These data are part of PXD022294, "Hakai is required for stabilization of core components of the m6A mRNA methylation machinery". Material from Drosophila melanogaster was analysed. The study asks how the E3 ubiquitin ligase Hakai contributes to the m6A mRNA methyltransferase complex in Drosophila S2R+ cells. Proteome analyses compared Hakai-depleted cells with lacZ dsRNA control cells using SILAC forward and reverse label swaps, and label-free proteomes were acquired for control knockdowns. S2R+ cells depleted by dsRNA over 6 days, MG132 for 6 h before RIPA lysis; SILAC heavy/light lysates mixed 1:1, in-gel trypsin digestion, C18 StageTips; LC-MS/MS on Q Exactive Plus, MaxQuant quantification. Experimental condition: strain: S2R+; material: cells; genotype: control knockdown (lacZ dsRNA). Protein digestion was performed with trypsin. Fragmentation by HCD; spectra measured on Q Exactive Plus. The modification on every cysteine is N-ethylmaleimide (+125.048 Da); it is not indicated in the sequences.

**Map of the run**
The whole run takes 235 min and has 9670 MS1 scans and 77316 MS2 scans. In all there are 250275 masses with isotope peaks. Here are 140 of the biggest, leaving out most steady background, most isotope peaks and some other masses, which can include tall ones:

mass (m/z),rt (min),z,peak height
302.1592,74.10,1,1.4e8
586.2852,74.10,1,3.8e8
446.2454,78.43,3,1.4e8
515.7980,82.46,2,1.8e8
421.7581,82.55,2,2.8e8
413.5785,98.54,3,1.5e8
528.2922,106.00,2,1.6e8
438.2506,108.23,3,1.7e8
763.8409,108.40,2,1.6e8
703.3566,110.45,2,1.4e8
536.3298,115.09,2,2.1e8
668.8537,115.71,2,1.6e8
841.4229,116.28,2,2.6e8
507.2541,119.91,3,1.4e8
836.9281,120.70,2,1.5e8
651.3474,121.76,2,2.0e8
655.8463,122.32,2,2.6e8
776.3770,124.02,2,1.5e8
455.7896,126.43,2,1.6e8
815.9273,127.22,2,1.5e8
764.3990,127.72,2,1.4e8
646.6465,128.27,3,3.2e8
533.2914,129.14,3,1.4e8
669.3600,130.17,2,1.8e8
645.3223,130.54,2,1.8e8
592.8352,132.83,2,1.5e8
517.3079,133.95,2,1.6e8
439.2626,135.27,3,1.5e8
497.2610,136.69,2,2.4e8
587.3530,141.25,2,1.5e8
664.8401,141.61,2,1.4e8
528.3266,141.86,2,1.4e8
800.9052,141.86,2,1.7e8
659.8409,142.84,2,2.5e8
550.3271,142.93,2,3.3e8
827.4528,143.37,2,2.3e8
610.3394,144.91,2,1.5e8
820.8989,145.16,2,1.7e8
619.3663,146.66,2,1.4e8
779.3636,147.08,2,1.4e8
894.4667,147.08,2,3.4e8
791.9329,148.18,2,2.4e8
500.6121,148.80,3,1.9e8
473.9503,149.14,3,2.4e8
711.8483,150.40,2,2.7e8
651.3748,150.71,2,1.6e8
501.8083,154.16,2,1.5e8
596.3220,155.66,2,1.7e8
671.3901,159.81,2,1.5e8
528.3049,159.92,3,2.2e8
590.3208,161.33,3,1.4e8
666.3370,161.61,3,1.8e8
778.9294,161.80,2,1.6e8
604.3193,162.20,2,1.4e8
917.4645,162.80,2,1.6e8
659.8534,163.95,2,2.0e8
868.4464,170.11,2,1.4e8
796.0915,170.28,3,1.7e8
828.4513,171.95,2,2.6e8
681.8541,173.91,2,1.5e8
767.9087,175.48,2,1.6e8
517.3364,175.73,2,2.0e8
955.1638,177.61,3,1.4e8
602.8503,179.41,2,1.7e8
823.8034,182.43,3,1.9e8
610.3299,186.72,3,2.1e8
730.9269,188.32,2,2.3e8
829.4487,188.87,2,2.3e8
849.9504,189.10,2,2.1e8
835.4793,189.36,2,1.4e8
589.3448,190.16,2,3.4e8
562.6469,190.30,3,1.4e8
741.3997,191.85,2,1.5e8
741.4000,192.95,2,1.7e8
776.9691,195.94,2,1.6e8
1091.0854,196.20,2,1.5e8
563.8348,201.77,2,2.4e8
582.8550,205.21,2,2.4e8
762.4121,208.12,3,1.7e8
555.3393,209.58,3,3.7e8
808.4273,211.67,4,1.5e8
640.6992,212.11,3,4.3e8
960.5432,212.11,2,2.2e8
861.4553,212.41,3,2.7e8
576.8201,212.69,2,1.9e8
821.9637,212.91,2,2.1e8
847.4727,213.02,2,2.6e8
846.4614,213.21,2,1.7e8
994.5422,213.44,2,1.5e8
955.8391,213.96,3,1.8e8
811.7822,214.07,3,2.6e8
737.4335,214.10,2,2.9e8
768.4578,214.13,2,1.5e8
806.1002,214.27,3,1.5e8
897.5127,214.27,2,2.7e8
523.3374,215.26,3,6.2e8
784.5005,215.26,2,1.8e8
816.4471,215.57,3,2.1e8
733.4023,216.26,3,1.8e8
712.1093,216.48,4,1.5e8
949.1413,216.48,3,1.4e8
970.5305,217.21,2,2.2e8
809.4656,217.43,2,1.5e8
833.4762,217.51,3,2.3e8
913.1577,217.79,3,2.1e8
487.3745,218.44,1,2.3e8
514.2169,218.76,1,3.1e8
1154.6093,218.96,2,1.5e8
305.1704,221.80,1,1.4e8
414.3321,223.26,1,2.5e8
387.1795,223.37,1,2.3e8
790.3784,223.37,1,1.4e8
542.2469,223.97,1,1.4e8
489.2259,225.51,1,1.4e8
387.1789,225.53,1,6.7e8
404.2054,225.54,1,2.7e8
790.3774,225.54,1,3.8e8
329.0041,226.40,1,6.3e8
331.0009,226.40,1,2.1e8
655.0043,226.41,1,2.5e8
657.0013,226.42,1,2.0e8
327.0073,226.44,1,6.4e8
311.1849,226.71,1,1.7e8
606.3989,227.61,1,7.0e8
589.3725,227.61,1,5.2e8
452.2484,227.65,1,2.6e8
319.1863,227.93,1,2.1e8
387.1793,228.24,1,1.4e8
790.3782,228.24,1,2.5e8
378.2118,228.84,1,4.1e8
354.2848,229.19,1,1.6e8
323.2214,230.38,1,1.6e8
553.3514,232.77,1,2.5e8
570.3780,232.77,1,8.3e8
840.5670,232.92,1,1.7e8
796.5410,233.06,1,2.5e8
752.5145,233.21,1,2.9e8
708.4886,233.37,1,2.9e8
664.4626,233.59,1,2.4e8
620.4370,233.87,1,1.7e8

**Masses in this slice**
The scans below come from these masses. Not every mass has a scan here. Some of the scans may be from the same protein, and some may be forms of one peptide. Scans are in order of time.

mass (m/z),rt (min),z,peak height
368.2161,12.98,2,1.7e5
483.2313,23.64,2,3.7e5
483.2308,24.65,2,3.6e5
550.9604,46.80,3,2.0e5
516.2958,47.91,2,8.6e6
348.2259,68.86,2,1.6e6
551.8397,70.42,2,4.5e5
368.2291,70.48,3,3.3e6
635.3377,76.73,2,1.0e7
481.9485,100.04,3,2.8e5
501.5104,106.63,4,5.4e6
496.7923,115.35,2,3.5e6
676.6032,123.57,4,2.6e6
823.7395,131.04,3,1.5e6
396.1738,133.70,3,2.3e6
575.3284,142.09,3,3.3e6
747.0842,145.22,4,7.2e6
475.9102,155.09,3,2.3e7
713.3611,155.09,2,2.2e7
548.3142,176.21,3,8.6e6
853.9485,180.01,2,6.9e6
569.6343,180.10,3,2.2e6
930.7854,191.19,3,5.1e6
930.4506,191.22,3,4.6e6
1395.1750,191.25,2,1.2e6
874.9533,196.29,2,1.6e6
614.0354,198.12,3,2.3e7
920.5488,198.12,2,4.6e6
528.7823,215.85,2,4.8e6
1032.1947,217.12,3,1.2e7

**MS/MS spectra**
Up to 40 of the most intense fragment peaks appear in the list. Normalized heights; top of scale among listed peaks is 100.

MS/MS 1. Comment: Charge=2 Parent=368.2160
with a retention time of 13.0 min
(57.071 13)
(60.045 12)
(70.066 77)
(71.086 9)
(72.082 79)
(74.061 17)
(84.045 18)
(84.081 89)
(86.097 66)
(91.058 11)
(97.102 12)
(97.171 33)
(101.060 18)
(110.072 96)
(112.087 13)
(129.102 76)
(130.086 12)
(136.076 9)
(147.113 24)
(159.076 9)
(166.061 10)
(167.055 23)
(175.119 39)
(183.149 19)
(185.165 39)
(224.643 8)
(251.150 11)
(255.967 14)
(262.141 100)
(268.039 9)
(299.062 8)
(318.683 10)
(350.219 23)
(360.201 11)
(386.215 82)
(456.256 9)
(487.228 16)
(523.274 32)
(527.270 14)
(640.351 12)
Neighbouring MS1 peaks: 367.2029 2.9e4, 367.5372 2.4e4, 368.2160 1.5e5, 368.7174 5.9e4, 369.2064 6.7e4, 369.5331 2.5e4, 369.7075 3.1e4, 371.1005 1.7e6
Best hit: unknown

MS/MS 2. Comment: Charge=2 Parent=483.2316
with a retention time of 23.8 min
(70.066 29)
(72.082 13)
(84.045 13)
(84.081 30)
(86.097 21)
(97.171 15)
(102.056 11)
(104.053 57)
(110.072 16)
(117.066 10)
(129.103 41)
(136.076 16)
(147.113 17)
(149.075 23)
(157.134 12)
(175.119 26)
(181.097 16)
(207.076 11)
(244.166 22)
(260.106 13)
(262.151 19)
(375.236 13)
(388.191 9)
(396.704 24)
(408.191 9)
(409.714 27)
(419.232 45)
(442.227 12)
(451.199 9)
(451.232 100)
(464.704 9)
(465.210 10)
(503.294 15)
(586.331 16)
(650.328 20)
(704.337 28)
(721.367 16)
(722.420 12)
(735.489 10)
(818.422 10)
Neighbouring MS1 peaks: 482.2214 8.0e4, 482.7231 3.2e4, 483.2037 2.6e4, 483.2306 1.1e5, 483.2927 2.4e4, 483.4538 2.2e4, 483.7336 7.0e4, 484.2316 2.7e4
Best hit: M[+15.9949]PAM[+15.9949]QISR (high, 99%)
Protein: AP-1 complex subunit gamma (AP-1gamma, Q494L9)
Ions assigned: 70.066 [imm(P)] | 84.045 [imm(Q-NH3)] | 86.097 [imm(L/I)] | 104.053 [imm(M)] | 175.119 [y1] | 181.097 [b2-CH4SO] | 262.151 [y2] | 375.236 [y3] | 409.714 [y7(2+)] | 451.232 [p-CH4SO(2+)] | 503.294 [y4] | 586.331 [y5-CH4SO] | 650.328 [y5] | 704.337 [y6-NH3] | 721.367 [y6] | 818.422 [y7]

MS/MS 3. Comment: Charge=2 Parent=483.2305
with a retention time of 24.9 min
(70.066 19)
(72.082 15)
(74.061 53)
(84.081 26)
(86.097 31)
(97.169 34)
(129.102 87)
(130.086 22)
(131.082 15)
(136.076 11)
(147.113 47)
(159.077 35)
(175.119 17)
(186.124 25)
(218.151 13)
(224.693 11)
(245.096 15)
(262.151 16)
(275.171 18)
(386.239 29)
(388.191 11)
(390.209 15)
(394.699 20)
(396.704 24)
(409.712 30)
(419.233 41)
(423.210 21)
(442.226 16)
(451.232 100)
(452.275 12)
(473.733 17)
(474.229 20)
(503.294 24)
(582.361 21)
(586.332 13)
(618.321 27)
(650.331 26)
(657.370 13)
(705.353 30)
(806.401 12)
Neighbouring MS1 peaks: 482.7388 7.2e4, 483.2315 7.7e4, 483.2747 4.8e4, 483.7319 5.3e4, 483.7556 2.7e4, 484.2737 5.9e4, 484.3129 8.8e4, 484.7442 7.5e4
Same precursor as scan 2. Shared peaks include that scan's y1, y2, y4, y5 and y7(2+).
Best hit: M[+15.9949]PAM[+15.9949]QISR (high, 99%)
Protein: AP-1 complex subunit gamma (AP-1gamma, Q494L9)
Ions assigned: 70.066 [imm(P)] | 86.097 [imm(L/I)] | 175.119 [y1] | 245.096 [b2] | 262.151 [y2] | 409.712 [y7(2+)] | 451.232 [p-CH4SO(2+)] | 474.229 [p-H2O(2+)] | 503.294 [y4] | 586.332 [y5-CH4SO] | 650.331 [y5] | 657.370 [y6-CH4SO]

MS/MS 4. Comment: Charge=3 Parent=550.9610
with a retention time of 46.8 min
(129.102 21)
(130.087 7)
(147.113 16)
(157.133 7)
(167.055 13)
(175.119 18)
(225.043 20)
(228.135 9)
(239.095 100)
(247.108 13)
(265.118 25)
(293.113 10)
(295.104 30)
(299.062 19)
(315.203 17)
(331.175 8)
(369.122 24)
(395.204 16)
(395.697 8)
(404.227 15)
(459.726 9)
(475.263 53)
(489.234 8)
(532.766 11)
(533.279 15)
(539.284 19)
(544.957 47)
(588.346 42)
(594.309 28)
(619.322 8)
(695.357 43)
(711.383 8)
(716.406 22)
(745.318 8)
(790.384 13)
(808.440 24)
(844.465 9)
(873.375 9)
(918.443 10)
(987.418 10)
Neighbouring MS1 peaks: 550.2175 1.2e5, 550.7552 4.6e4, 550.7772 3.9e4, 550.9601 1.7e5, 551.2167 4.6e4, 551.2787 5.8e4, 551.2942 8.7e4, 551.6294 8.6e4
Best hit: QTLAHQQQQLATQR (high, 99%)
Protein: Poly(U)-binding-splicing factor hfp (hfp, Q8T6B9)
Ions assigned: 175.119 [y1] | 315.203 [a3] | 331.175 [b6-H2O(2+)] | 395.204 [b7-H2O(2+)] | 395.697 [b7-NH3(2+)] | 404.227 [y3] | 459.726 [b8-NH3(2+)] | 475.263 [y4] | 533.279 [b5-H2O] | 544.957 [p-H2O(3+)] | 588.346 [y5] | 619.322 [y10(2+)] | 711.383 [y12(2+)] | 716.406 [y6] | 790.384 [b7-NH3] | 844.465 [y7] | 918.443 [b8-NH3]

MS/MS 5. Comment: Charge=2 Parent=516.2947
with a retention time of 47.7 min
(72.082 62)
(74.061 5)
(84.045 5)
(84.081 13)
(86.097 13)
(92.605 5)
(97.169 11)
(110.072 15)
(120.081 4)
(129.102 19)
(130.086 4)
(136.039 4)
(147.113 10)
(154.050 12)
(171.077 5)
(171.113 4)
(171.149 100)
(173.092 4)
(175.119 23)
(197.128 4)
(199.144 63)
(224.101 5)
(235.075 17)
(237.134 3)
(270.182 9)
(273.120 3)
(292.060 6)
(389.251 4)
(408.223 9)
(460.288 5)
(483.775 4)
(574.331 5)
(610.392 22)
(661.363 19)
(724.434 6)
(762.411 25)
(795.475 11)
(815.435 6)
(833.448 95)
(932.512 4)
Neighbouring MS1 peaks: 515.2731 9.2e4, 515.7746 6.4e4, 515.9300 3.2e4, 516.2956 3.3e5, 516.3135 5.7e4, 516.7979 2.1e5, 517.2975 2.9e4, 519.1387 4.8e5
Best hit: VVATSNATLR (high, 99%)
Protein: AP-1 complex subunit gamma (AP-1gamma, Q494L9)
Ions assigned: 72.082 [imm(V)] | 74.061 [imm(T)] | 86.097 [imm(L/I)] | 171.113 [internal-VA] | 171.149 [a2] | 173.092 [internal-AT] | 175.119 [y1] | 199.144 [b2] | 270.182 [b3] | 273.120 [internal-SNA] | 389.251 [y3] | 408.223 [y8-H2O(2+)] | 460.288 [y4] | 574.331 [y5] | 661.363 [y6] | 762.411 [y7] | 815.435 [y8-H2O] | 833.448 [y8] | 932.512 [y9]

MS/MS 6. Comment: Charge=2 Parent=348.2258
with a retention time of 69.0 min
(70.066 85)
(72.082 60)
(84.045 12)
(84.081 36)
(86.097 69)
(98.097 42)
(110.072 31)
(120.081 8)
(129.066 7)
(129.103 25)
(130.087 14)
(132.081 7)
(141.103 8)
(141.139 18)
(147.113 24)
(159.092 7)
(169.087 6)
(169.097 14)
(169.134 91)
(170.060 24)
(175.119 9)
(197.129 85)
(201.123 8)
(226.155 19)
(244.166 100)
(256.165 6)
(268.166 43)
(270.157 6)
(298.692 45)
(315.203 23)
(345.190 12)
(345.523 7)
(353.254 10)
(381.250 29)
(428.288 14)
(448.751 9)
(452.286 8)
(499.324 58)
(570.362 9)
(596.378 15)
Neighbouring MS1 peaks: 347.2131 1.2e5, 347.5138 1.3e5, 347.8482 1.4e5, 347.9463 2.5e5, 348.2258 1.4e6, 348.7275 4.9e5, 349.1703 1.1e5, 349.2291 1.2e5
Best hit: LPGLAPK (low, 50%); or LGLPAPK (very low, 5%)
More than one peptide fits the precursor and some of the fragments.
Protein: IP13961p (CG8419, Q3ZAM2), if the peptide is right
Ions assigned under the best match: 70.066 [imm(P)] | 84.081 [imm(K-NH3)] | 86.097 [imm(L/I)] | 129.103 [y1-H2O] | 130.087 [y1-NH3] | 147.113 [y1] | 226.155 [y2-H2O] | 244.166 [y2] | 268.166 [b3] | 315.203 [y3] | 353.254 [a4] | 381.250 [b4] | 428.288 [y4] | 452.286 [b5]

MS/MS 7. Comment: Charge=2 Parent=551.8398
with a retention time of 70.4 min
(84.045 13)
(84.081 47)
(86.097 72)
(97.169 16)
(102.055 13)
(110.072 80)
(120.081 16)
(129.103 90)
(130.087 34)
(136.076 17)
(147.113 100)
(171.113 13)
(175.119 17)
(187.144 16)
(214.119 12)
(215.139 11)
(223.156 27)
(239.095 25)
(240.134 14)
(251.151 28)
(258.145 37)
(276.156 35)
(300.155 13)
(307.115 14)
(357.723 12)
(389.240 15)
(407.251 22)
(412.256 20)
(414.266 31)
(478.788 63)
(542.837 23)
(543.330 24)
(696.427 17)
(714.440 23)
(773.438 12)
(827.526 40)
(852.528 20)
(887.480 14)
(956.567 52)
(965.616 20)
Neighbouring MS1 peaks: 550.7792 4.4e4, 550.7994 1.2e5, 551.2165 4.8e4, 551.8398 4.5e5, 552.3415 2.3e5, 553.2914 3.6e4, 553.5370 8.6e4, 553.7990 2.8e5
Best hit: HLRPPLLEK (high, 99%)
Protein: AP-1 complex subunit gamma (AP-1gamma, Q494L9)
Ions assigned: 84.045 [imm(E-H2O)] | 84.081 [imm(K-NH3)] | 86.097 [imm(L/I)] | 102.055 [imm(E)] | 110.072 [imm(H)] | 129.103 [y1-H2O] | 130.087 [y1-NH3] | 147.113 [y1] | 223.156 [a2] | 251.151 [b2] | 258.145 [y2-H2O] | 276.156 [y2] | 357.723 [b6(2+)] | 389.240 [y3] | 407.251 [b3] | 414.266 [b7(2+)] | 478.788 [b8(2+)] | 542.837 [p-H2O(2+)] | 543.330 [p-NH3(2+)] | 696.427 [y6] | 714.440 [b6] | 827.526 [b7] | 852.528 [y7] | 956.567 [b8] | 965.616 [y8]

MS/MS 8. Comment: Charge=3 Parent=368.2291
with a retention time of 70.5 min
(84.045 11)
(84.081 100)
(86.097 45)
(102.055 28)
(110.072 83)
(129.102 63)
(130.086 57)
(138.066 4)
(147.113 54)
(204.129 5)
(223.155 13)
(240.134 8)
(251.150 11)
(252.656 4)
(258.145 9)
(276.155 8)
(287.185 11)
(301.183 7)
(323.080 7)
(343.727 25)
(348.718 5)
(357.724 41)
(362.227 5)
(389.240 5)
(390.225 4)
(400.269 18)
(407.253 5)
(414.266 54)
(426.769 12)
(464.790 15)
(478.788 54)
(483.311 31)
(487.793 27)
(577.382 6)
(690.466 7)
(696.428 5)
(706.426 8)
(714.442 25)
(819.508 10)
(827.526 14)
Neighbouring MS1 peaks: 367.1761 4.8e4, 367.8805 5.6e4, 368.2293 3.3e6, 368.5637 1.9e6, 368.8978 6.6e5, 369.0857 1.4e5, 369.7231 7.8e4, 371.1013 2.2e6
Same neutral mass as scan 7, at another charge and at about the same time. The peaks in common include scan 7's b6(2+), b7, b7(2+), b8(2+), y1, y2, y3 and y6.
Best hit: HLRPPLLEK (high, 99%)
Protein: AP-1 complex subunit gamma (AP-1gamma, Q494L9)
Ions assigned: 84.045 [imm(E-H2O)] | 84.081 [imm(K-NH3)] | 86.097 [imm(L/I)] | 102.055 [imm(E)] | 110.072 [imm(H)] | 129.102 [y1-H2O] | 130.086 [y1-NH3] | 147.113 [y1] | 204.129 [b3(2+)] | 223.155 [a2] | 251.150 [b2] | 252.656 [b4(2+)] | 258.145 [y2-H2O] | 276.155 [y2] | 301.183 [b5(2+)] | 348.718 [y6(2+)] | 357.724 [b6(2+)] | 362.227 [p-H2O(3+)] | 389.240 [y3] | 390.225 [b3-NH3] | 407.253 [b3] | 414.266 [b7(2+)] | 426.769 [y7(2+)] | 478.788 [b8(2+)] | 483.311 [y8(2+)] | 696.428 [y6] | 714.442 [b6] | 827.526 [b7]

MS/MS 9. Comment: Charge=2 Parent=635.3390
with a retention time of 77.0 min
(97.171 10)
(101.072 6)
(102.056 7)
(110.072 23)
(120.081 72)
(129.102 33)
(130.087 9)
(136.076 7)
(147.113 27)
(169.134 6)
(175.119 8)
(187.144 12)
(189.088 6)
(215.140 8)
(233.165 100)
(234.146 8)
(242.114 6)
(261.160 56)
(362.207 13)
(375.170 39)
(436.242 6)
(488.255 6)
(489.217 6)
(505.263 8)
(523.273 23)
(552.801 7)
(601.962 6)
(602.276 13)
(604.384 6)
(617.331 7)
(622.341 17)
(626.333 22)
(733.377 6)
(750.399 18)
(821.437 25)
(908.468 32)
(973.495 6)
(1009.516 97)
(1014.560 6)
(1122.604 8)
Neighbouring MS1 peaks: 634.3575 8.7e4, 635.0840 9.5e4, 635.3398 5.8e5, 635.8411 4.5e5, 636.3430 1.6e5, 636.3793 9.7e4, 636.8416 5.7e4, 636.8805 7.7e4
Best hit: FLTSAQVSTTSK (high, 99%)
Protein: AP-1 complex subunit gamma (AP-1gamma, Q494L9)
Ions assigned: 101.072 [imm(Q)] | 120.081 [imm(F)] | 129.102 [y1-H2O] | 130.087 [y1-NH3] | 147.113 [y1] | 187.144 [internal-LT-CO] | 189.088 [internal-TS] | 215.140 [internal-LT] | 233.165 [a2] | 234.146 [y2] | 261.160 [b2] | 362.207 [b3] | 436.242 [y4] | 505.263 [y10(2+)] | 523.273 [y5] | 552.801 [y11-H2O(2+)] | 622.341 [y6] | 626.333 [p-H2O(2+)] | 733.377 [y7-NH3] | 750.399 [y7] | 821.437 [y8] | 908.468 [y9] | 1009.516 [y10] | 1122.604 [y11]

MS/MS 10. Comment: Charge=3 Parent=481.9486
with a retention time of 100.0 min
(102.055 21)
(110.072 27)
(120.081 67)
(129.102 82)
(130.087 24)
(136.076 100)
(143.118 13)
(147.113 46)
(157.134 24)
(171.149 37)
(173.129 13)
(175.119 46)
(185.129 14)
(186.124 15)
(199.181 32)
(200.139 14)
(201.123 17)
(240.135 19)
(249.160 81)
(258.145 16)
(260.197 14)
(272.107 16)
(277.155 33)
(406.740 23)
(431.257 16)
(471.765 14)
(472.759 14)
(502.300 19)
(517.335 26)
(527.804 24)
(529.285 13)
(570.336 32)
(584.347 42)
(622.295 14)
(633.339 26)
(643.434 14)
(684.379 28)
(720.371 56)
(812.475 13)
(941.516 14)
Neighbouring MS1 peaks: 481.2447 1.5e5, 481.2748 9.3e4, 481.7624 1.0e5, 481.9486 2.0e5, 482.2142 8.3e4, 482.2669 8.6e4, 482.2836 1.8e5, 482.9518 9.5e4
Best hit: LYIIEKNPNAIR (high, 99%)
Protein: Protein arginine N-methyltransferase 5 (csul, Q9U6Y9)
Ions assigned: 102.055 [imm(E)] | 136.076 [imm(Y)] | 175.119 [y1] | 249.160 [a2] | 277.155 [b2] | 406.740 [y7(2+)] | 527.804 [y9(2+)] | 570.336 [y5] | 584.347 [y10(2+)] | 684.379 [y6] | 812.475 [y7] | 941.516 [y8]

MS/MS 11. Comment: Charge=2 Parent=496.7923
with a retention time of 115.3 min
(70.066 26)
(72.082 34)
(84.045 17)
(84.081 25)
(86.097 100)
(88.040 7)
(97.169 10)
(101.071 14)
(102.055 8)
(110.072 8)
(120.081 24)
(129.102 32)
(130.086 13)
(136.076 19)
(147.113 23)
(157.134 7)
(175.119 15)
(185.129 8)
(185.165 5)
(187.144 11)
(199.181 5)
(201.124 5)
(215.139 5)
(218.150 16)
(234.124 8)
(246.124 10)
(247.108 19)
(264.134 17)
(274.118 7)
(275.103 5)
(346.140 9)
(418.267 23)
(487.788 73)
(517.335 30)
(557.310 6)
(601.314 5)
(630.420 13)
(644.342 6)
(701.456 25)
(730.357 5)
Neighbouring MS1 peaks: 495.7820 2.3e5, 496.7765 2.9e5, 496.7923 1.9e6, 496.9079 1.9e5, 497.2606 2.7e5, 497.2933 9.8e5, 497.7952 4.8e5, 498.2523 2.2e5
Best hit: QYALVSLAK (high, 99%)
Protein: AP-1 complex subunit gamma (AP-1gamma, Q494L9)
Ions assigned: 72.082 [imm(V)] | 84.045 [imm(Q-NH3)] | 84.081 [imm(K-NH3)] | 86.097 [imm(L/I)] | 101.071 [a1] | 129.102 [y1-H2O] | 130.086 [y1-NH3] | 136.076 [imm(Y)] | 147.113 [y1] | 157.134 [internal-AL-CO] | 185.129 [internal-AL] | 201.124 [y2-NH3] | 218.150 [y2] | 264.134 [a2] | 274.118 [b2-H2O] | 275.103 [b2-NH3] | 346.140 [b3-NH3] | 418.267 [y4] | 487.788 [p-H2O(2+)] | 517.335 [y5] | 557.310 [b5-H2O] | 630.420 [y6] | 644.342 [b6-H2O] | 701.456 [y7]

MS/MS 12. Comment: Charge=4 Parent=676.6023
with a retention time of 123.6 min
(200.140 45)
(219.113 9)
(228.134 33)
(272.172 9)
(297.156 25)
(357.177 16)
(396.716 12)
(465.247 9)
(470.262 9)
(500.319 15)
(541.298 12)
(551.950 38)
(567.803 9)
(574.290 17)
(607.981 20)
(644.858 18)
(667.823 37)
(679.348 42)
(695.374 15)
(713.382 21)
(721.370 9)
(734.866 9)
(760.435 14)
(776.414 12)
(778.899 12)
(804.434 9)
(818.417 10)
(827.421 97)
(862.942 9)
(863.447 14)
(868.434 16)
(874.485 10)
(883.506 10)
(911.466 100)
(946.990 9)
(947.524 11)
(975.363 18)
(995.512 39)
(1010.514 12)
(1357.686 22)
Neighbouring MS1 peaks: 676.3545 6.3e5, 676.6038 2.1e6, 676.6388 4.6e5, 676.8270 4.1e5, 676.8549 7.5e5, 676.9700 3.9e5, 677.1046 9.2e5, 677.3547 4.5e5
Best hit: unassigned

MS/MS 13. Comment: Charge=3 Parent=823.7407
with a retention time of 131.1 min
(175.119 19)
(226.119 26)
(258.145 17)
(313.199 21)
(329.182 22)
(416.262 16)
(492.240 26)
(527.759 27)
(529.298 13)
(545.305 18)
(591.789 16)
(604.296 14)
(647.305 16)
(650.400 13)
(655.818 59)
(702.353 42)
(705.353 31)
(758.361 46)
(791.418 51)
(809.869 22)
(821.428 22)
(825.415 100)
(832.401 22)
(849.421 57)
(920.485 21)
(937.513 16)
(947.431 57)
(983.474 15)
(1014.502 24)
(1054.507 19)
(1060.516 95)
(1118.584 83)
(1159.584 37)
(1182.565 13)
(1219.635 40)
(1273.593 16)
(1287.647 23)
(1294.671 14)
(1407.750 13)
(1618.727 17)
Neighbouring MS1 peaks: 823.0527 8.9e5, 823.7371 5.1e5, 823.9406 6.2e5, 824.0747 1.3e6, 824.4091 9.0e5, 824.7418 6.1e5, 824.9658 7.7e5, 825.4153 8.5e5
Best hit: VGRPSNM[+15.9949]PQAQQVIDEVQEEAK (fairly high, 90%)
Protein: Poly(U)-binding-splicing factor hfp (hfp, Q8T6B9)
Ions assigned: 226.119 [internal-PQ] | 313.199 [b3] | 329.182 [y3-H2O] | 492.240 [b9(2+)] | 527.759 [b10(2+)] | 591.789 [b11(2+)] | 604.296 [y5] | 647.305 [b12-NH3(2+)] | 655.818 [b12(2+)] | 705.353 [b13(2+)] | 758.361 [b7] | 791.418 [b8-CH4SO] | 832.401 [y7] | 947.431 [y8] | 983.474 [b9] | 1054.507 [b10] | 1060.516 [y9] | 1159.584 [y10] | 1182.565 [b11] | 1287.647 [y11]

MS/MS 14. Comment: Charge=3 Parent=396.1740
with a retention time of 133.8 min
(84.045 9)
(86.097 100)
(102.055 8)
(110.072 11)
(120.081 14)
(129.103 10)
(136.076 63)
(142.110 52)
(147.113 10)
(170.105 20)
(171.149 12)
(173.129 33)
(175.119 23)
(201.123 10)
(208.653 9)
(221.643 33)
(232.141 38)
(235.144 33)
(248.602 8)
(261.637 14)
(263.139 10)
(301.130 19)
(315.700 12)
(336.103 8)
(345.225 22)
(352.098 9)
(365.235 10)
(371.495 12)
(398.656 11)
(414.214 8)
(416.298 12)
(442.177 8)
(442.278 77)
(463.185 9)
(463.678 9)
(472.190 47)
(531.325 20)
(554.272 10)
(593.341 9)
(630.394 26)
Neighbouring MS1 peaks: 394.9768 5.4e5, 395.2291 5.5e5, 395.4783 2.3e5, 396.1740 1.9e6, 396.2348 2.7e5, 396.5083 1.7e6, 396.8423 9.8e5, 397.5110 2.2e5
Best hit: no confident match

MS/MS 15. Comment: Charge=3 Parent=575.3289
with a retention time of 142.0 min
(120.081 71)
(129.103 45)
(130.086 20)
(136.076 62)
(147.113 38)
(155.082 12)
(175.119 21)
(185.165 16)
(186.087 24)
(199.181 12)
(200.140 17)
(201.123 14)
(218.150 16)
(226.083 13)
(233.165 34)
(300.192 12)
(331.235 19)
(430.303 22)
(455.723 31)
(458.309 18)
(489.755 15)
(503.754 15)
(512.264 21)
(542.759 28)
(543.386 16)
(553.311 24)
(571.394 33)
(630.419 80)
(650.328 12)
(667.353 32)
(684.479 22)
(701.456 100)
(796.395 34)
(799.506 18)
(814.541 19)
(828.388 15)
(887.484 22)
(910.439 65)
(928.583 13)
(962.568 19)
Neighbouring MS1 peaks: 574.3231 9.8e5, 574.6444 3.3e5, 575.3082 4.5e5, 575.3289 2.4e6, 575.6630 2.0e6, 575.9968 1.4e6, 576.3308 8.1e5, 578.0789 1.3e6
Best hit: LRGPENENLASIVLAK (high, 99%)
Protein: Protein arginine N-methyltransferase 5 (csul, Q9U6Y9)
Ions assigned: 129.103 [y1-H2O] | 130.086 [y1-NH3] | 147.113 [y1] | 155.082 [internal-GP] | 200.140 [y2-H2O] | 201.123 [y2-NH3] | 218.150 [y2] | 300.192 [internal-SIV] | 331.235 [y3] | 430.303 [y4] | 455.723 [b8(2+)] | 503.754 [b9-NH3(2+)] | 512.264 [b9(2+)] | 543.386 [y5] | 553.311 [b5] | 630.419 [y6] | 650.328 [b6-NH3] | 667.353 [b6] | 701.456 [y7] | 796.395 [b7] | 814.541 [y8] | 910.439 [b8] | 928.583 [y9]

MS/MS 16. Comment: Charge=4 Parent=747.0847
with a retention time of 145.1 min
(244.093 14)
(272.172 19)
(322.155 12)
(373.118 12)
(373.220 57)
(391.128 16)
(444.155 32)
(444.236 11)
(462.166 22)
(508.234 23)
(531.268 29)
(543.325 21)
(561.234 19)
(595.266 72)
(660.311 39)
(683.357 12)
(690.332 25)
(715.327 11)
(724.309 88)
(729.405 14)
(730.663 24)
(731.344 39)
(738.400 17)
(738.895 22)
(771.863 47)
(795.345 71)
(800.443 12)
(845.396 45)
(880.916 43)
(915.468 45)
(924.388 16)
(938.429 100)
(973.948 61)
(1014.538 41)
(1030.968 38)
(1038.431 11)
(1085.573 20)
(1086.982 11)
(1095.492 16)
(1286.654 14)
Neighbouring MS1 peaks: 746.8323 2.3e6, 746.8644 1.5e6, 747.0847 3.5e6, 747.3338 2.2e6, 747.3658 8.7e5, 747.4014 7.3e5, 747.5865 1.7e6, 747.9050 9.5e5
Best hit: unassigned

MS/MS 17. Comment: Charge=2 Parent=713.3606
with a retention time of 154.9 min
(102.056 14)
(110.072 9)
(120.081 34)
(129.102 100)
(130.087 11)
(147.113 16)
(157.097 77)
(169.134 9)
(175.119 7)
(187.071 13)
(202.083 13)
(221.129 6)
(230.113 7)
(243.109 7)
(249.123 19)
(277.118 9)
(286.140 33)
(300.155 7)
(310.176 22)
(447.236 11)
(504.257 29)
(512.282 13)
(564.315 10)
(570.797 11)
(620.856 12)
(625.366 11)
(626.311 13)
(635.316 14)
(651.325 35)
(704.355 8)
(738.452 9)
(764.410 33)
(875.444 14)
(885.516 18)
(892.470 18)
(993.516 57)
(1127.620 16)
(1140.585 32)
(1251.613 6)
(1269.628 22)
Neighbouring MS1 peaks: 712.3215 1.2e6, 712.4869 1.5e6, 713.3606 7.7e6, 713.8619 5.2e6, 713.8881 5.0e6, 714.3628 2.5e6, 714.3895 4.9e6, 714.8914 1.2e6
Best hit: GVEFTQLFGHYK (high, 99%)
Protein: AP-1 complex subunit gamma (AP-1gamma, Q494L9)
Ions assigned: 102.056 [imm(E)] | 110.072 [imm(H)] | 120.081 [imm(F)] | 129.102 [a2] | 130.087 [y1-NH3] | 147.113 [y1] | 157.097 [b2] | 221.129 [internal-FT-CO] | 230.113 [internal-TQ] | 249.123 [internal-FT] | 277.118 [internal-EF] | 286.140 [b3] | 310.176 [y2] | 447.236 [y3] | 504.257 [y4] | 570.797 [y9(2+)] | 626.311 [y10-H2O(2+)] | 635.316 [y10(2+)] | 651.325 [y5] | 704.355 [p-H2O(2+)] | 764.410 [y6] | 875.444 [y7-NH3] | 892.470 [y7] | 993.516 [y8] | 1140.585 [y9] | 1251.613 [y10-H2O] | 1269.628 [y10]
Likely also present: DAINQFIIHVEK [z=2] - 187.071 [b2] | 300.155 [b3] | 512.282 [y4] | 625.366 [y5] | 738.452 [y6] | 885.516 [y7] | 1127.620 [y9]

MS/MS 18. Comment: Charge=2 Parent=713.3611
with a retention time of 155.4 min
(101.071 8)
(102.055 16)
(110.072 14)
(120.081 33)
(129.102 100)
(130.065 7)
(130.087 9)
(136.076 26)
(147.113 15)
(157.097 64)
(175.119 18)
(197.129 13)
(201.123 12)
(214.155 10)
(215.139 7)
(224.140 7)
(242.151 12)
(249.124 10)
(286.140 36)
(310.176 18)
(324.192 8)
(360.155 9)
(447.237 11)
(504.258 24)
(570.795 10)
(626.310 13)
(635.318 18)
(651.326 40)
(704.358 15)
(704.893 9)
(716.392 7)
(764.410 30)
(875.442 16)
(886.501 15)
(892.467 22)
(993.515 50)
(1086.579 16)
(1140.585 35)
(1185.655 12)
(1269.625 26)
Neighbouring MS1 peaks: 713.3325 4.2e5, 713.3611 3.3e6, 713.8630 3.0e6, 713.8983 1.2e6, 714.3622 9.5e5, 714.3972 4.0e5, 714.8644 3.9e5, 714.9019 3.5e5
The same precursor as scan 17 and at about the same time. The peaks in common include scan 17's y5, y6, y7, y8, y9, y9(2+), y10 and y10(2+).
Best hit: GVEFTQLFGHYK (high, 99%)
Protein: AP-1 complex subunit gamma (AP-1gamma, Q494L9)
Ions assigned: 101.071 [imm(Q)] | 102.055 [imm(E)] | 110.072 [imm(H)] | 120.081 [imm(F)] | 129.102 [a2] | 130.087 [y1-NH3] | 136.076 [imm(Y)] | 147.113 [y1] | 157.097 [b2] | 214.155 [internal-QL-CO] | 242.151 [internal-QL] | 249.124 [internal-FT] | 286.140 [b3] | 310.176 [y2] | 447.237 [y3] | 504.258 [y4] | 570.795 [y9(2+)] | 626.310 [y10-H2O(2+)] | 635.318 [y10(2+)] | 651.326 [y5] | 704.358 [p-H2O(2+)] | 764.410 [y6] | 875.442 [y7-NH3] | 892.467 [y7] | 993.515 [y8] | 1140.585 [y9] | 1269.625 [y10]

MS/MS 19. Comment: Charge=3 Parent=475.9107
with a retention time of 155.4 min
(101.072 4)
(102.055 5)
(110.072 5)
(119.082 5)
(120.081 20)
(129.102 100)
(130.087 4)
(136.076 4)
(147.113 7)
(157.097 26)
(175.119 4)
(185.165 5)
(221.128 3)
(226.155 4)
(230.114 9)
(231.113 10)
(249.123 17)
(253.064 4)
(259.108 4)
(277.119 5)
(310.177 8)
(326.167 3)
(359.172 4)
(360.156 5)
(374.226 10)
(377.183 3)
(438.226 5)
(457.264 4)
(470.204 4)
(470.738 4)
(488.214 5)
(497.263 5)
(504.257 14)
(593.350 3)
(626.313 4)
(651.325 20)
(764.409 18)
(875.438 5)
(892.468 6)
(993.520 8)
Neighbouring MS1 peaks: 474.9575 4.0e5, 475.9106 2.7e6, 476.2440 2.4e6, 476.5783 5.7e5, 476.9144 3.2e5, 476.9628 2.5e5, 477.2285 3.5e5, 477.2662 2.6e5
The same neutral mass as scan 18, at another charge and at about the same time. Shared peaks include that scan's b2, y1, y2, y4, y5, y6, y7 and y8.
Best hit: GVEFTQLFGHYK (high, 99%)
Protein: AP-1 complex subunit gamma (AP-1gamma, Q494L9)
Ions assigned: 101.072 [imm(Q)] | 102.055 [imm(E)] | 110.072 [imm(H)] | 120.081 [imm(F)] | 129.102 [a2] | 130.087 [y1-NH3] | 136.076 [imm(Y)] | 147.113 [y1] | 157.097 [b2] | 221.128 [internal-FT-CO] | 230.114 [internal-TQ] | 231.113 [internal-FT-H2O] | 249.123 [internal-FT] | 259.108 [internal-EF-H2O] | 277.119 [internal-EF] | 310.177 [y2] | 326.167 [y5(2+)] | 359.172 [internal-FTQ-H2O] | 377.183 [internal-FTQ] | 438.226 [y7-NH3(2+)] | 497.263 [y8(2+)] | 504.257 [y4] | 626.313 [y10-H2O(2+)] | 651.325 [y5] | 764.409 [y6] | 875.438 [y7-NH3] | 892.468 [y7] | 993.520 [y8]

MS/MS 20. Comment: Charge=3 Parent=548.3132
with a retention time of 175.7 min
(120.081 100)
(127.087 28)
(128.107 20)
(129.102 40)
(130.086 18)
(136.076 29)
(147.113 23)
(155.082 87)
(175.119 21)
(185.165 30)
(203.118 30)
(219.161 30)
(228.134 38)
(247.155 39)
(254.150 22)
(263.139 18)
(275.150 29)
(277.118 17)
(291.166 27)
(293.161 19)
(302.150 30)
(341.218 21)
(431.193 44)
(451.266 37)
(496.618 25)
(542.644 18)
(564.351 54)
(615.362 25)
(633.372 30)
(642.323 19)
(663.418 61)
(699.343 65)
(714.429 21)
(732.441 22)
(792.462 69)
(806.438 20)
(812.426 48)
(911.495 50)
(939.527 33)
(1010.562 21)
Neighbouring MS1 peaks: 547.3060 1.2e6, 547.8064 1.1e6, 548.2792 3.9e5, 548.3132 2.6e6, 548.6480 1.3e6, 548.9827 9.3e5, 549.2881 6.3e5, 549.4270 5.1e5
Best hit: not identified

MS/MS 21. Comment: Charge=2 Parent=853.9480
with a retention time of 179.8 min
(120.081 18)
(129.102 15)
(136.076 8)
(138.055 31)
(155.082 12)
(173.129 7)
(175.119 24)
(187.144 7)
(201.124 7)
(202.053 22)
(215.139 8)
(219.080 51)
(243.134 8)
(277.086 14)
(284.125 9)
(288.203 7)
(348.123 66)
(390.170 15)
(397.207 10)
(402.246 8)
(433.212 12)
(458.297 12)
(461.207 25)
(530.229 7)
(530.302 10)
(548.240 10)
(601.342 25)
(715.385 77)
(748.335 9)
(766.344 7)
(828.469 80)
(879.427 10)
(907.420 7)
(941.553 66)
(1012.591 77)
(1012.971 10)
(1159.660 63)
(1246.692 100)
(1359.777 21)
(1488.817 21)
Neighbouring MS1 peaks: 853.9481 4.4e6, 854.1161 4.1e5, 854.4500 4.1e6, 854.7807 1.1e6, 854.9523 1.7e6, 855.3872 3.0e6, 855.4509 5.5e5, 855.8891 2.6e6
Best hit: AM[+15.9949]ELSFALINAQNIR (high, 99%)
Protein: AP-1 complex subunit gamma (AP-1gamma, Q494L9)
Ions assigned: 120.081 [imm(F)] | 155.082 [b2-CH4SO] | 173.129 [internal-LS-CO] | 175.119 [y1] | 201.124 [internal-LS] | 215.139 [internal-EL-CO] | 219.080 [b2] | 243.134 [internal-EL] | 277.086 [internal-M[+15.9949]E] | 284.125 [b3-CH4SO] | 288.203 [y2] | 348.123 [b3] | 390.170 [internal-M[+15.9949]EL] | 397.207 [b4-CH4SO] | 402.246 [y3] | 433.212 [a4] | 461.207 [b4] | 530.229 [b5-H2O] | 530.302 [y4] | 548.240 [b5] | 601.342 [y5] | 715.385 [y6] | 748.335 [b7-H2O] | 766.344 [b7] | 828.469 [y7] | 879.427 [b8] | 941.553 [y8] | 1012.591 [y9] | 1159.660 [y10] | 1246.692 [y11] | 1359.777 [y12] | 1488.817 [y13]

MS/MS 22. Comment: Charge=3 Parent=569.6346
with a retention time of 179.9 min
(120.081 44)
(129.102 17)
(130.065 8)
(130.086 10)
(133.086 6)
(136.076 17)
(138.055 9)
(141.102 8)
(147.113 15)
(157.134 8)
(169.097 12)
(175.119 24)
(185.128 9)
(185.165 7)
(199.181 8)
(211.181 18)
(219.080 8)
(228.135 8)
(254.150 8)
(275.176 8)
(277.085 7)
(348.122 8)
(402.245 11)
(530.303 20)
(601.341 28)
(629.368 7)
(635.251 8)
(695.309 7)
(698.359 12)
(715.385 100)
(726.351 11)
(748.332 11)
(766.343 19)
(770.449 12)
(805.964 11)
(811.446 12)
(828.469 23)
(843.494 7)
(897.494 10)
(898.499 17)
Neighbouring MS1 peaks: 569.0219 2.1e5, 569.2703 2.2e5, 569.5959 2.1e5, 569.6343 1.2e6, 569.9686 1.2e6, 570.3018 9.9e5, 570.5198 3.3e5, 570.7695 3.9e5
Same neutral mass as scan 21, in a different charge state and at about the same time. Recurring here: that scan's b3, b7, y1, y3, y4, y5, y6 and y7.
Best hit: AM[+15.9949]ELSFALINAQNIR (high, 99%)
Protein: AP-1 complex subunit gamma (AP-1gamma, Q494L9)
Ions assigned: 120.081 [imm(F)] | 157.134 [internal-AL-CO] | 175.119 [y1] | 185.128 [internal-AL] | 219.080 [b2] | 228.135 [internal-IN] | 277.085 [internal-M[+15.9949]E] | 348.122 [b3] | 402.245 [y3] | 530.303 [y4] | 601.341 [y5] | 695.309 [b6] | 698.359 [y6-NH3] | 715.385 [y6] | 748.332 [b7-H2O] | 766.343 [b7] | 811.446 [y7-NH3] | 828.469 [y7]

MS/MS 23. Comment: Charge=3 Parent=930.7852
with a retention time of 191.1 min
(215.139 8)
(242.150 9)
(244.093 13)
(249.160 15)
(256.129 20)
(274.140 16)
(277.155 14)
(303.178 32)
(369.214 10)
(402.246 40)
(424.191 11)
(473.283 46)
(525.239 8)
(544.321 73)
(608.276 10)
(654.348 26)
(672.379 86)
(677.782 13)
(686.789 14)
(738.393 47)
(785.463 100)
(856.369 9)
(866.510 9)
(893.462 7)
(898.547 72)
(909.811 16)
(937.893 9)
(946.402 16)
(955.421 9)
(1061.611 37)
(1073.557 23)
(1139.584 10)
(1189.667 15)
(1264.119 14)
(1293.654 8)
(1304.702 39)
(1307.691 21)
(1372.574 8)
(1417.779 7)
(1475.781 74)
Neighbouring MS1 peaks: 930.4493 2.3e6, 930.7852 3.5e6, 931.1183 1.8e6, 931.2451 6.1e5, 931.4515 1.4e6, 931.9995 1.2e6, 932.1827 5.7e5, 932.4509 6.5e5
Best hit: IYM[+15.9949]TTTNNSDNTLDQYLLQAAVQR isolated at M+1 (high, 99%)
Protein: AP-1 complex subunit gamma (AP-1gamma, Q494L9)
Ions assigned: 215.139 [internal-TL] | 242.150 [internal-LQ] | 244.093 [internal-DQ] | 249.160 [a2] | 277.155 [b2] | 303.178 [y2] | 402.246 [y3] | 424.191 [b3] | 473.283 [y4] | 525.239 [b4] | 544.321 [y5] | 608.276 [b5-H2O] | 672.379 [y6] | 785.463 [y7] | 898.547 [y8] | 955.421 [b8] | 1061.611 [y9] | 1189.667 [y10] | 1304.702 [y11] | 1372.574 [b12] | 1417.779 [y12]

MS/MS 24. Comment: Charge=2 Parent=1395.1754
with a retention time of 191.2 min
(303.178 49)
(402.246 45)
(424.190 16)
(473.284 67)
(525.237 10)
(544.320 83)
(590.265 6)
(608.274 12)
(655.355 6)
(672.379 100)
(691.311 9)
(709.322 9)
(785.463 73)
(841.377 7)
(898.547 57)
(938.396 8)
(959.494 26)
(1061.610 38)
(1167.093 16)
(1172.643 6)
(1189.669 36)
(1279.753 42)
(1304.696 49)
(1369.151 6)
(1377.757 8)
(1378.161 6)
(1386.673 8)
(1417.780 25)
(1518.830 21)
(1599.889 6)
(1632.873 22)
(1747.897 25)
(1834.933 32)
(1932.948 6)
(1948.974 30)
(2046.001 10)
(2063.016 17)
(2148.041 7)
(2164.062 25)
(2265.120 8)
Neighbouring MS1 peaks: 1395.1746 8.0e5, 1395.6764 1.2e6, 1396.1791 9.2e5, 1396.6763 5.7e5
Best hit: IYM[+15.9949]TTTNNSDNTLDQYLLQAAVQR (high, 99%)
Protein: AP-1 complex subunit gamma (AP-1gamma, Q494L9)
Ions assigned: 303.178 [y2] | 402.246 [y3] | 424.190 [b3] | 473.284 [y4] | 525.237 [b4] | 544.320 [y5] | 608.274 [b5-H2O] | 655.355 [y6-NH3] | 672.379 [y6] | 709.322 [b6-H2O] | 785.463 [y7] | 841.377 [b7] | 898.547 [y8] | 938.396 [b8-NH3] | 1061.610 [y9] | 1172.643 [y10-NH3] | 1189.669 [y10] | 1304.696 [y11] | 1386.673 [p-NH3(2+)] | 1417.780 [y12] | 1518.830 [y13] | 1632.873 [y14] | 1747.897 [y15] | 1834.933 [y16] | 1948.974 [y17] | 2046.001 [y18-NH3] | 2063.016 [y18] | 2164.062 [y19] | 2265.120 [y20]

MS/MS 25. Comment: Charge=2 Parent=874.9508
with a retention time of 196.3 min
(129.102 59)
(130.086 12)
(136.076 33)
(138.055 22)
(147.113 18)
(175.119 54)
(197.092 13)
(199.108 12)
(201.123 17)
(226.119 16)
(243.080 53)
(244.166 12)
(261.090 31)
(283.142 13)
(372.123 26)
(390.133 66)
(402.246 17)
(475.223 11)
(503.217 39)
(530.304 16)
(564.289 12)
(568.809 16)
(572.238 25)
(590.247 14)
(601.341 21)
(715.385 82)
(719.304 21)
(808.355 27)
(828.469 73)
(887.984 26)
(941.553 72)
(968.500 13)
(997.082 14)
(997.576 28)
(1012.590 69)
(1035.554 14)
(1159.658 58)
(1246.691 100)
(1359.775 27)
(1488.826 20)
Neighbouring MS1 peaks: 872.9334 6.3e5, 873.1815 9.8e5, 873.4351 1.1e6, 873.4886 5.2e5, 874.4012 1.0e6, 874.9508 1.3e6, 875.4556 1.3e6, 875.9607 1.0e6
Against scan 22, the neutral mass is about 42.01 Da heavier. Recurring here: that scan's y1, y3, y4, y5, y6 and y7. Shifted by that mass: that scan's b2 to 261.090, b3 to 390.133, b7 to 808.355.
Best hit: [+42.0106]-AM[+15.9949]ELSFALINAQNIR (fairly high, 90%)
Protein: AP-1 complex subunit gamma (AP-1gamma, Q494L9)
Ions assigned: 175.119 [y1] | 197.092 [b2-CH4SO] | 201.123 [internal-LS] | 243.080 [b2-H2O] | 261.090 [b2] | 372.123 [b3-H2O] | 390.133 [b3] | 402.246 [y3] | 475.223 [a4] | 503.217 [b4] | 530.304 [y4] | 572.238 [b5-H2O] | 590.247 [b5] | 601.341 [y5] | 715.385 [y6] | 719.304 [b6-H2O] | 808.355 [b7] | 828.469 [y7] | 941.553 [y8] | 1012.590 [y9] | 1159.658 [y10] | 1246.691 [y11] | 1359.775 [y12] | 1488.826 [y13]

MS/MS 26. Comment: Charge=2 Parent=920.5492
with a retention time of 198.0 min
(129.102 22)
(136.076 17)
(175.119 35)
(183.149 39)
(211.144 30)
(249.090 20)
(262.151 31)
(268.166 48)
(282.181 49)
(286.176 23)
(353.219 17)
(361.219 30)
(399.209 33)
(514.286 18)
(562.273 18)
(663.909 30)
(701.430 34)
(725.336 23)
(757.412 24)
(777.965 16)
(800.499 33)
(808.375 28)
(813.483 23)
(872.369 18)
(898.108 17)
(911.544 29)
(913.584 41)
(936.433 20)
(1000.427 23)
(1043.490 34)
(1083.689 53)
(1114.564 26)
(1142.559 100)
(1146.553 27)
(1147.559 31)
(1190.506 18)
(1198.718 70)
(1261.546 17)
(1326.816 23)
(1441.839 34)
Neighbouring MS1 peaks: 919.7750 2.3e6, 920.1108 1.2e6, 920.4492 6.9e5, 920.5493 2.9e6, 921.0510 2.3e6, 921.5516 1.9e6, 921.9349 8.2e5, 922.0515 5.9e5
Best hit: LTALDKDGLLVQLVSVR (high, 99%)
Protein: AP-1 complex subunit gamma (AP-1gamma, Q494L9)
Ions assigned: 175.119 [y1] | 268.166 [b3-H2O] | 286.176 [b3] | 361.219 [y3] | 399.209 [b8-NH3(2+)] | 514.286 [b5] | 663.909 [y12(2+)] | 701.430 [y6] | 757.412 [b7] | 777.965 [y14(2+)] | 800.499 [y7] | 813.483 [y15(2+)] | 911.544 [p-H2O(2+)] | 913.584 [y8] | 1083.689 [y10] | 1198.718 [y11] | 1326.816 [y12] | 1441.839 [y13]

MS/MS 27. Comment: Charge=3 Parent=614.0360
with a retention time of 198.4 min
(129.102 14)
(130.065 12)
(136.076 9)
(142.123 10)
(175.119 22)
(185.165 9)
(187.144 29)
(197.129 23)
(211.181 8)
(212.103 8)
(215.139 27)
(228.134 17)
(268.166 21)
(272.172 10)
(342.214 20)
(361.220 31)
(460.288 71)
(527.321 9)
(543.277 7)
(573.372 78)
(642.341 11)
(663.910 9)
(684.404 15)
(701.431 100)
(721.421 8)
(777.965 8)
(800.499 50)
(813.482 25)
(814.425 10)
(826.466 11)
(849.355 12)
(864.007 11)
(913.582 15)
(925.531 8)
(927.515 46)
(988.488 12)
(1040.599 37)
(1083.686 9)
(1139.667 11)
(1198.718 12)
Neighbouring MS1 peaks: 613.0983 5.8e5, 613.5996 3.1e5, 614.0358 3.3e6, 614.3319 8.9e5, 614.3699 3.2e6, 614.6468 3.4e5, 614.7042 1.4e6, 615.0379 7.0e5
Same neutral mass as scan 26, in a different charge state and at about the same time. Recurring here: scan 26's y6, y7, y8, y10, y11, y12(2+), y14(2+) and y15(2+).
Best hit: LTALDKDGLLVQLVSVR (high, 99%)
Protein: AP-1 complex subunit gamma (AP-1gamma, Q494L9)
Ions assigned: 175.119 [y1] | 187.144 [a2] | 197.129 [b2-H2O] | 215.139 [b2] | 228.134 [internal-VQ] | 268.166 [b3-H2O] | 342.214 [y6-H2O(2+)] | 361.220 [y3] | 460.288 [y4] | 573.372 [y5] | 663.910 [y12(2+)] | 684.404 [y6-NH3] | 701.431 [y6] | 721.421 [y13(2+)] | 777.965 [y14(2+)] | 800.499 [y7] | 813.482 [y15(2+)] | 814.425 [b8] | 864.007 [y16(2+)] | 913.582 [y8] | 927.515 [b9] | 1040.599 [b10] | 1083.686 [y10] | 1139.667 [b11] | 1198.718 [y11]

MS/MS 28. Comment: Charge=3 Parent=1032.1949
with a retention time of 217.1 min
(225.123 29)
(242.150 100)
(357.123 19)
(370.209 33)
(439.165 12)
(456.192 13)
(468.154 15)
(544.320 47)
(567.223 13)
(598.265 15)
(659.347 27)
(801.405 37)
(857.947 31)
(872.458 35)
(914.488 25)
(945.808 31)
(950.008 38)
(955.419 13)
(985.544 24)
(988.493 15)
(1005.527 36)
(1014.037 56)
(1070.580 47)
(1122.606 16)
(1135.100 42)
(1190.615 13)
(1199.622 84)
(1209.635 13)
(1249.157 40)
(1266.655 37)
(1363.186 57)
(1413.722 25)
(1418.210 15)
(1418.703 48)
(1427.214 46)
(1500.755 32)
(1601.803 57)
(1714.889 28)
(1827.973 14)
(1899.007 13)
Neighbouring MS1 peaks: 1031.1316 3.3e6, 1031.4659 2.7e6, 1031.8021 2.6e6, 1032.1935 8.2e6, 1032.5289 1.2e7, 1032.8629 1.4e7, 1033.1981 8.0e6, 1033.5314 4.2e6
Best hit: LQQCVEEIQALITSFGSHLNVDLQQR (high, 99%)
Protein: AP-1 complex subunit gamma (AP-1gamma, Q494L9)
Ions assigned: 225.123 [b2-NH3] | 242.150 [b2] | 357.123 [internal-QC] | 370.209 [b3] | 456.192 [internal-QCV] | 544.320 [y4] | 598.265 [b4] | 659.347 [y5] | 801.405 [y14(2+)] | 857.947 [y15(2+)] | 872.458 [y7] | 914.488 [y16(2+)] | 950.008 [y17(2+)] | 955.419 [b7] | 985.544 [y8] | 1005.527 [y18-NH3(2+)] | 1014.037 [y18(2+)] | 1070.580 [y19(2+)] | 1122.606 [y9] | 1135.100 [y20(2+)] | 1190.615 [y21-H2O(2+)] | 1199.622 [y21(2+)] | 1209.635 [y10] | 1249.157 [y22(2+)] | 1266.655 [y11] | 1363.186 [y23(2+)] | 1413.722 [y12] | 1418.210 [y24-H2O(2+)] | 1418.703 [y24-NH3(2+)] | 1427.214 [y24(2+)] | 1500.755 [y13] | 1601.803 [y14] | 1714.889 [y15] | 1827.973 [y16] | 1899.007 [y17]

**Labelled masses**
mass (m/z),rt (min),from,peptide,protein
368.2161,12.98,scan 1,no label,-
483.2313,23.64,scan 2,M[+15.9949]PAM[+15.9949]QISR,AP-1gamma
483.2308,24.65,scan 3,M[+15.9949]PAM[+15.9949]QISR,AP-1gamma
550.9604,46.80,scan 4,QTLAHQQQQLATQR,hfp
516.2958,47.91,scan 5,VVATSNATLR,AP-1gamma
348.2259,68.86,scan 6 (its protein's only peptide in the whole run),LPGLAPK (only a guess),"IP13961p (Q3ZAM2), if the peptide is right (rests on one peptide)"
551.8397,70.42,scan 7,HLRPPLLEK,AP-1gamma
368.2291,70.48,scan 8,HLRPPLLEK,AP-1gamma
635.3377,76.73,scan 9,FLTSAQVSTTSK,AP-1gamma
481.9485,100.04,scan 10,LYIIEKNPNAIR,csul
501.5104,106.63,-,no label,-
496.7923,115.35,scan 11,QYALVSLAK,AP-1gamma
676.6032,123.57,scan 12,no label,-
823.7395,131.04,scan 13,VGRPSNM[+15.9949]PQAQQVIDEVQEEAK,hfp
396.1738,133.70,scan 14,no label,-
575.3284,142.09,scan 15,LRGPENENLASIVLAK,csul
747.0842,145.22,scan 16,no label,-
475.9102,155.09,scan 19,GVEFTQLFGHYK,AP-1gamma
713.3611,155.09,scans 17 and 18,GVEFTQLFGHYK,AP-1gamma
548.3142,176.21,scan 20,no label,-
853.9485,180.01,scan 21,AM[+15.9949]ELSFALINAQNIR,AP-1gamma
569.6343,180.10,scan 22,AM[+15.9949]ELSFALINAQNIR,AP-1gamma
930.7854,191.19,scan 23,IYM[+15.9949]TTTNNSDNTLDQYLLQAAVQR isolated at M+1,AP-1gamma
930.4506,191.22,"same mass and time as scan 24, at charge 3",IYM[+15.9949]TTTNNSDNTLDQYLLQAAVQR,AP-1gamma
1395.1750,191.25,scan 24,IYM[+15.9949]TTTNNSDNTLDQYLLQAAVQR,AP-1gamma
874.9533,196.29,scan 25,[+42.0106]-AM[+15.9949]ELSFALINAQNIR,AP-1gamma
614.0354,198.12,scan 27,LTALDKDGLLVQLVSVR,AP-1gamma
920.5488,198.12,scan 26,LTALDKDGLLVQLVSVR,AP-1gamma
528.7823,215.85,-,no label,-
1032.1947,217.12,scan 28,LQQCVEEIQALITSFGSHLNVDLQQR,AP-1gamma

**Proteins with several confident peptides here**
- Scans 2, 3, 5, 7, 8, 9, 11, 17, 18, 19, 21, 22, 23, 24, 25, 26, 27 and 28: 10 peptides of AP-1 complex subunit gamma (AP-1gamma, Q494L9). These scans cover residues 406-420, 556-576, 581-635, 861-877, 884-907 and 933-942 of its 976 residues.
- Scans 4 and 13: 2 peptides of Poly(U)-binding-splicing factor hfp (hfp, Q8T6B9). These scans cover residues 104-117 and 203-224 of its 637 residues.
- Scans 10 and 15: 2 peptides of Protein arginine N-methyltransferase 5 (csul, Q9U6Y9). These scans cover residues 108-123 and 364-375 of its 610 residues.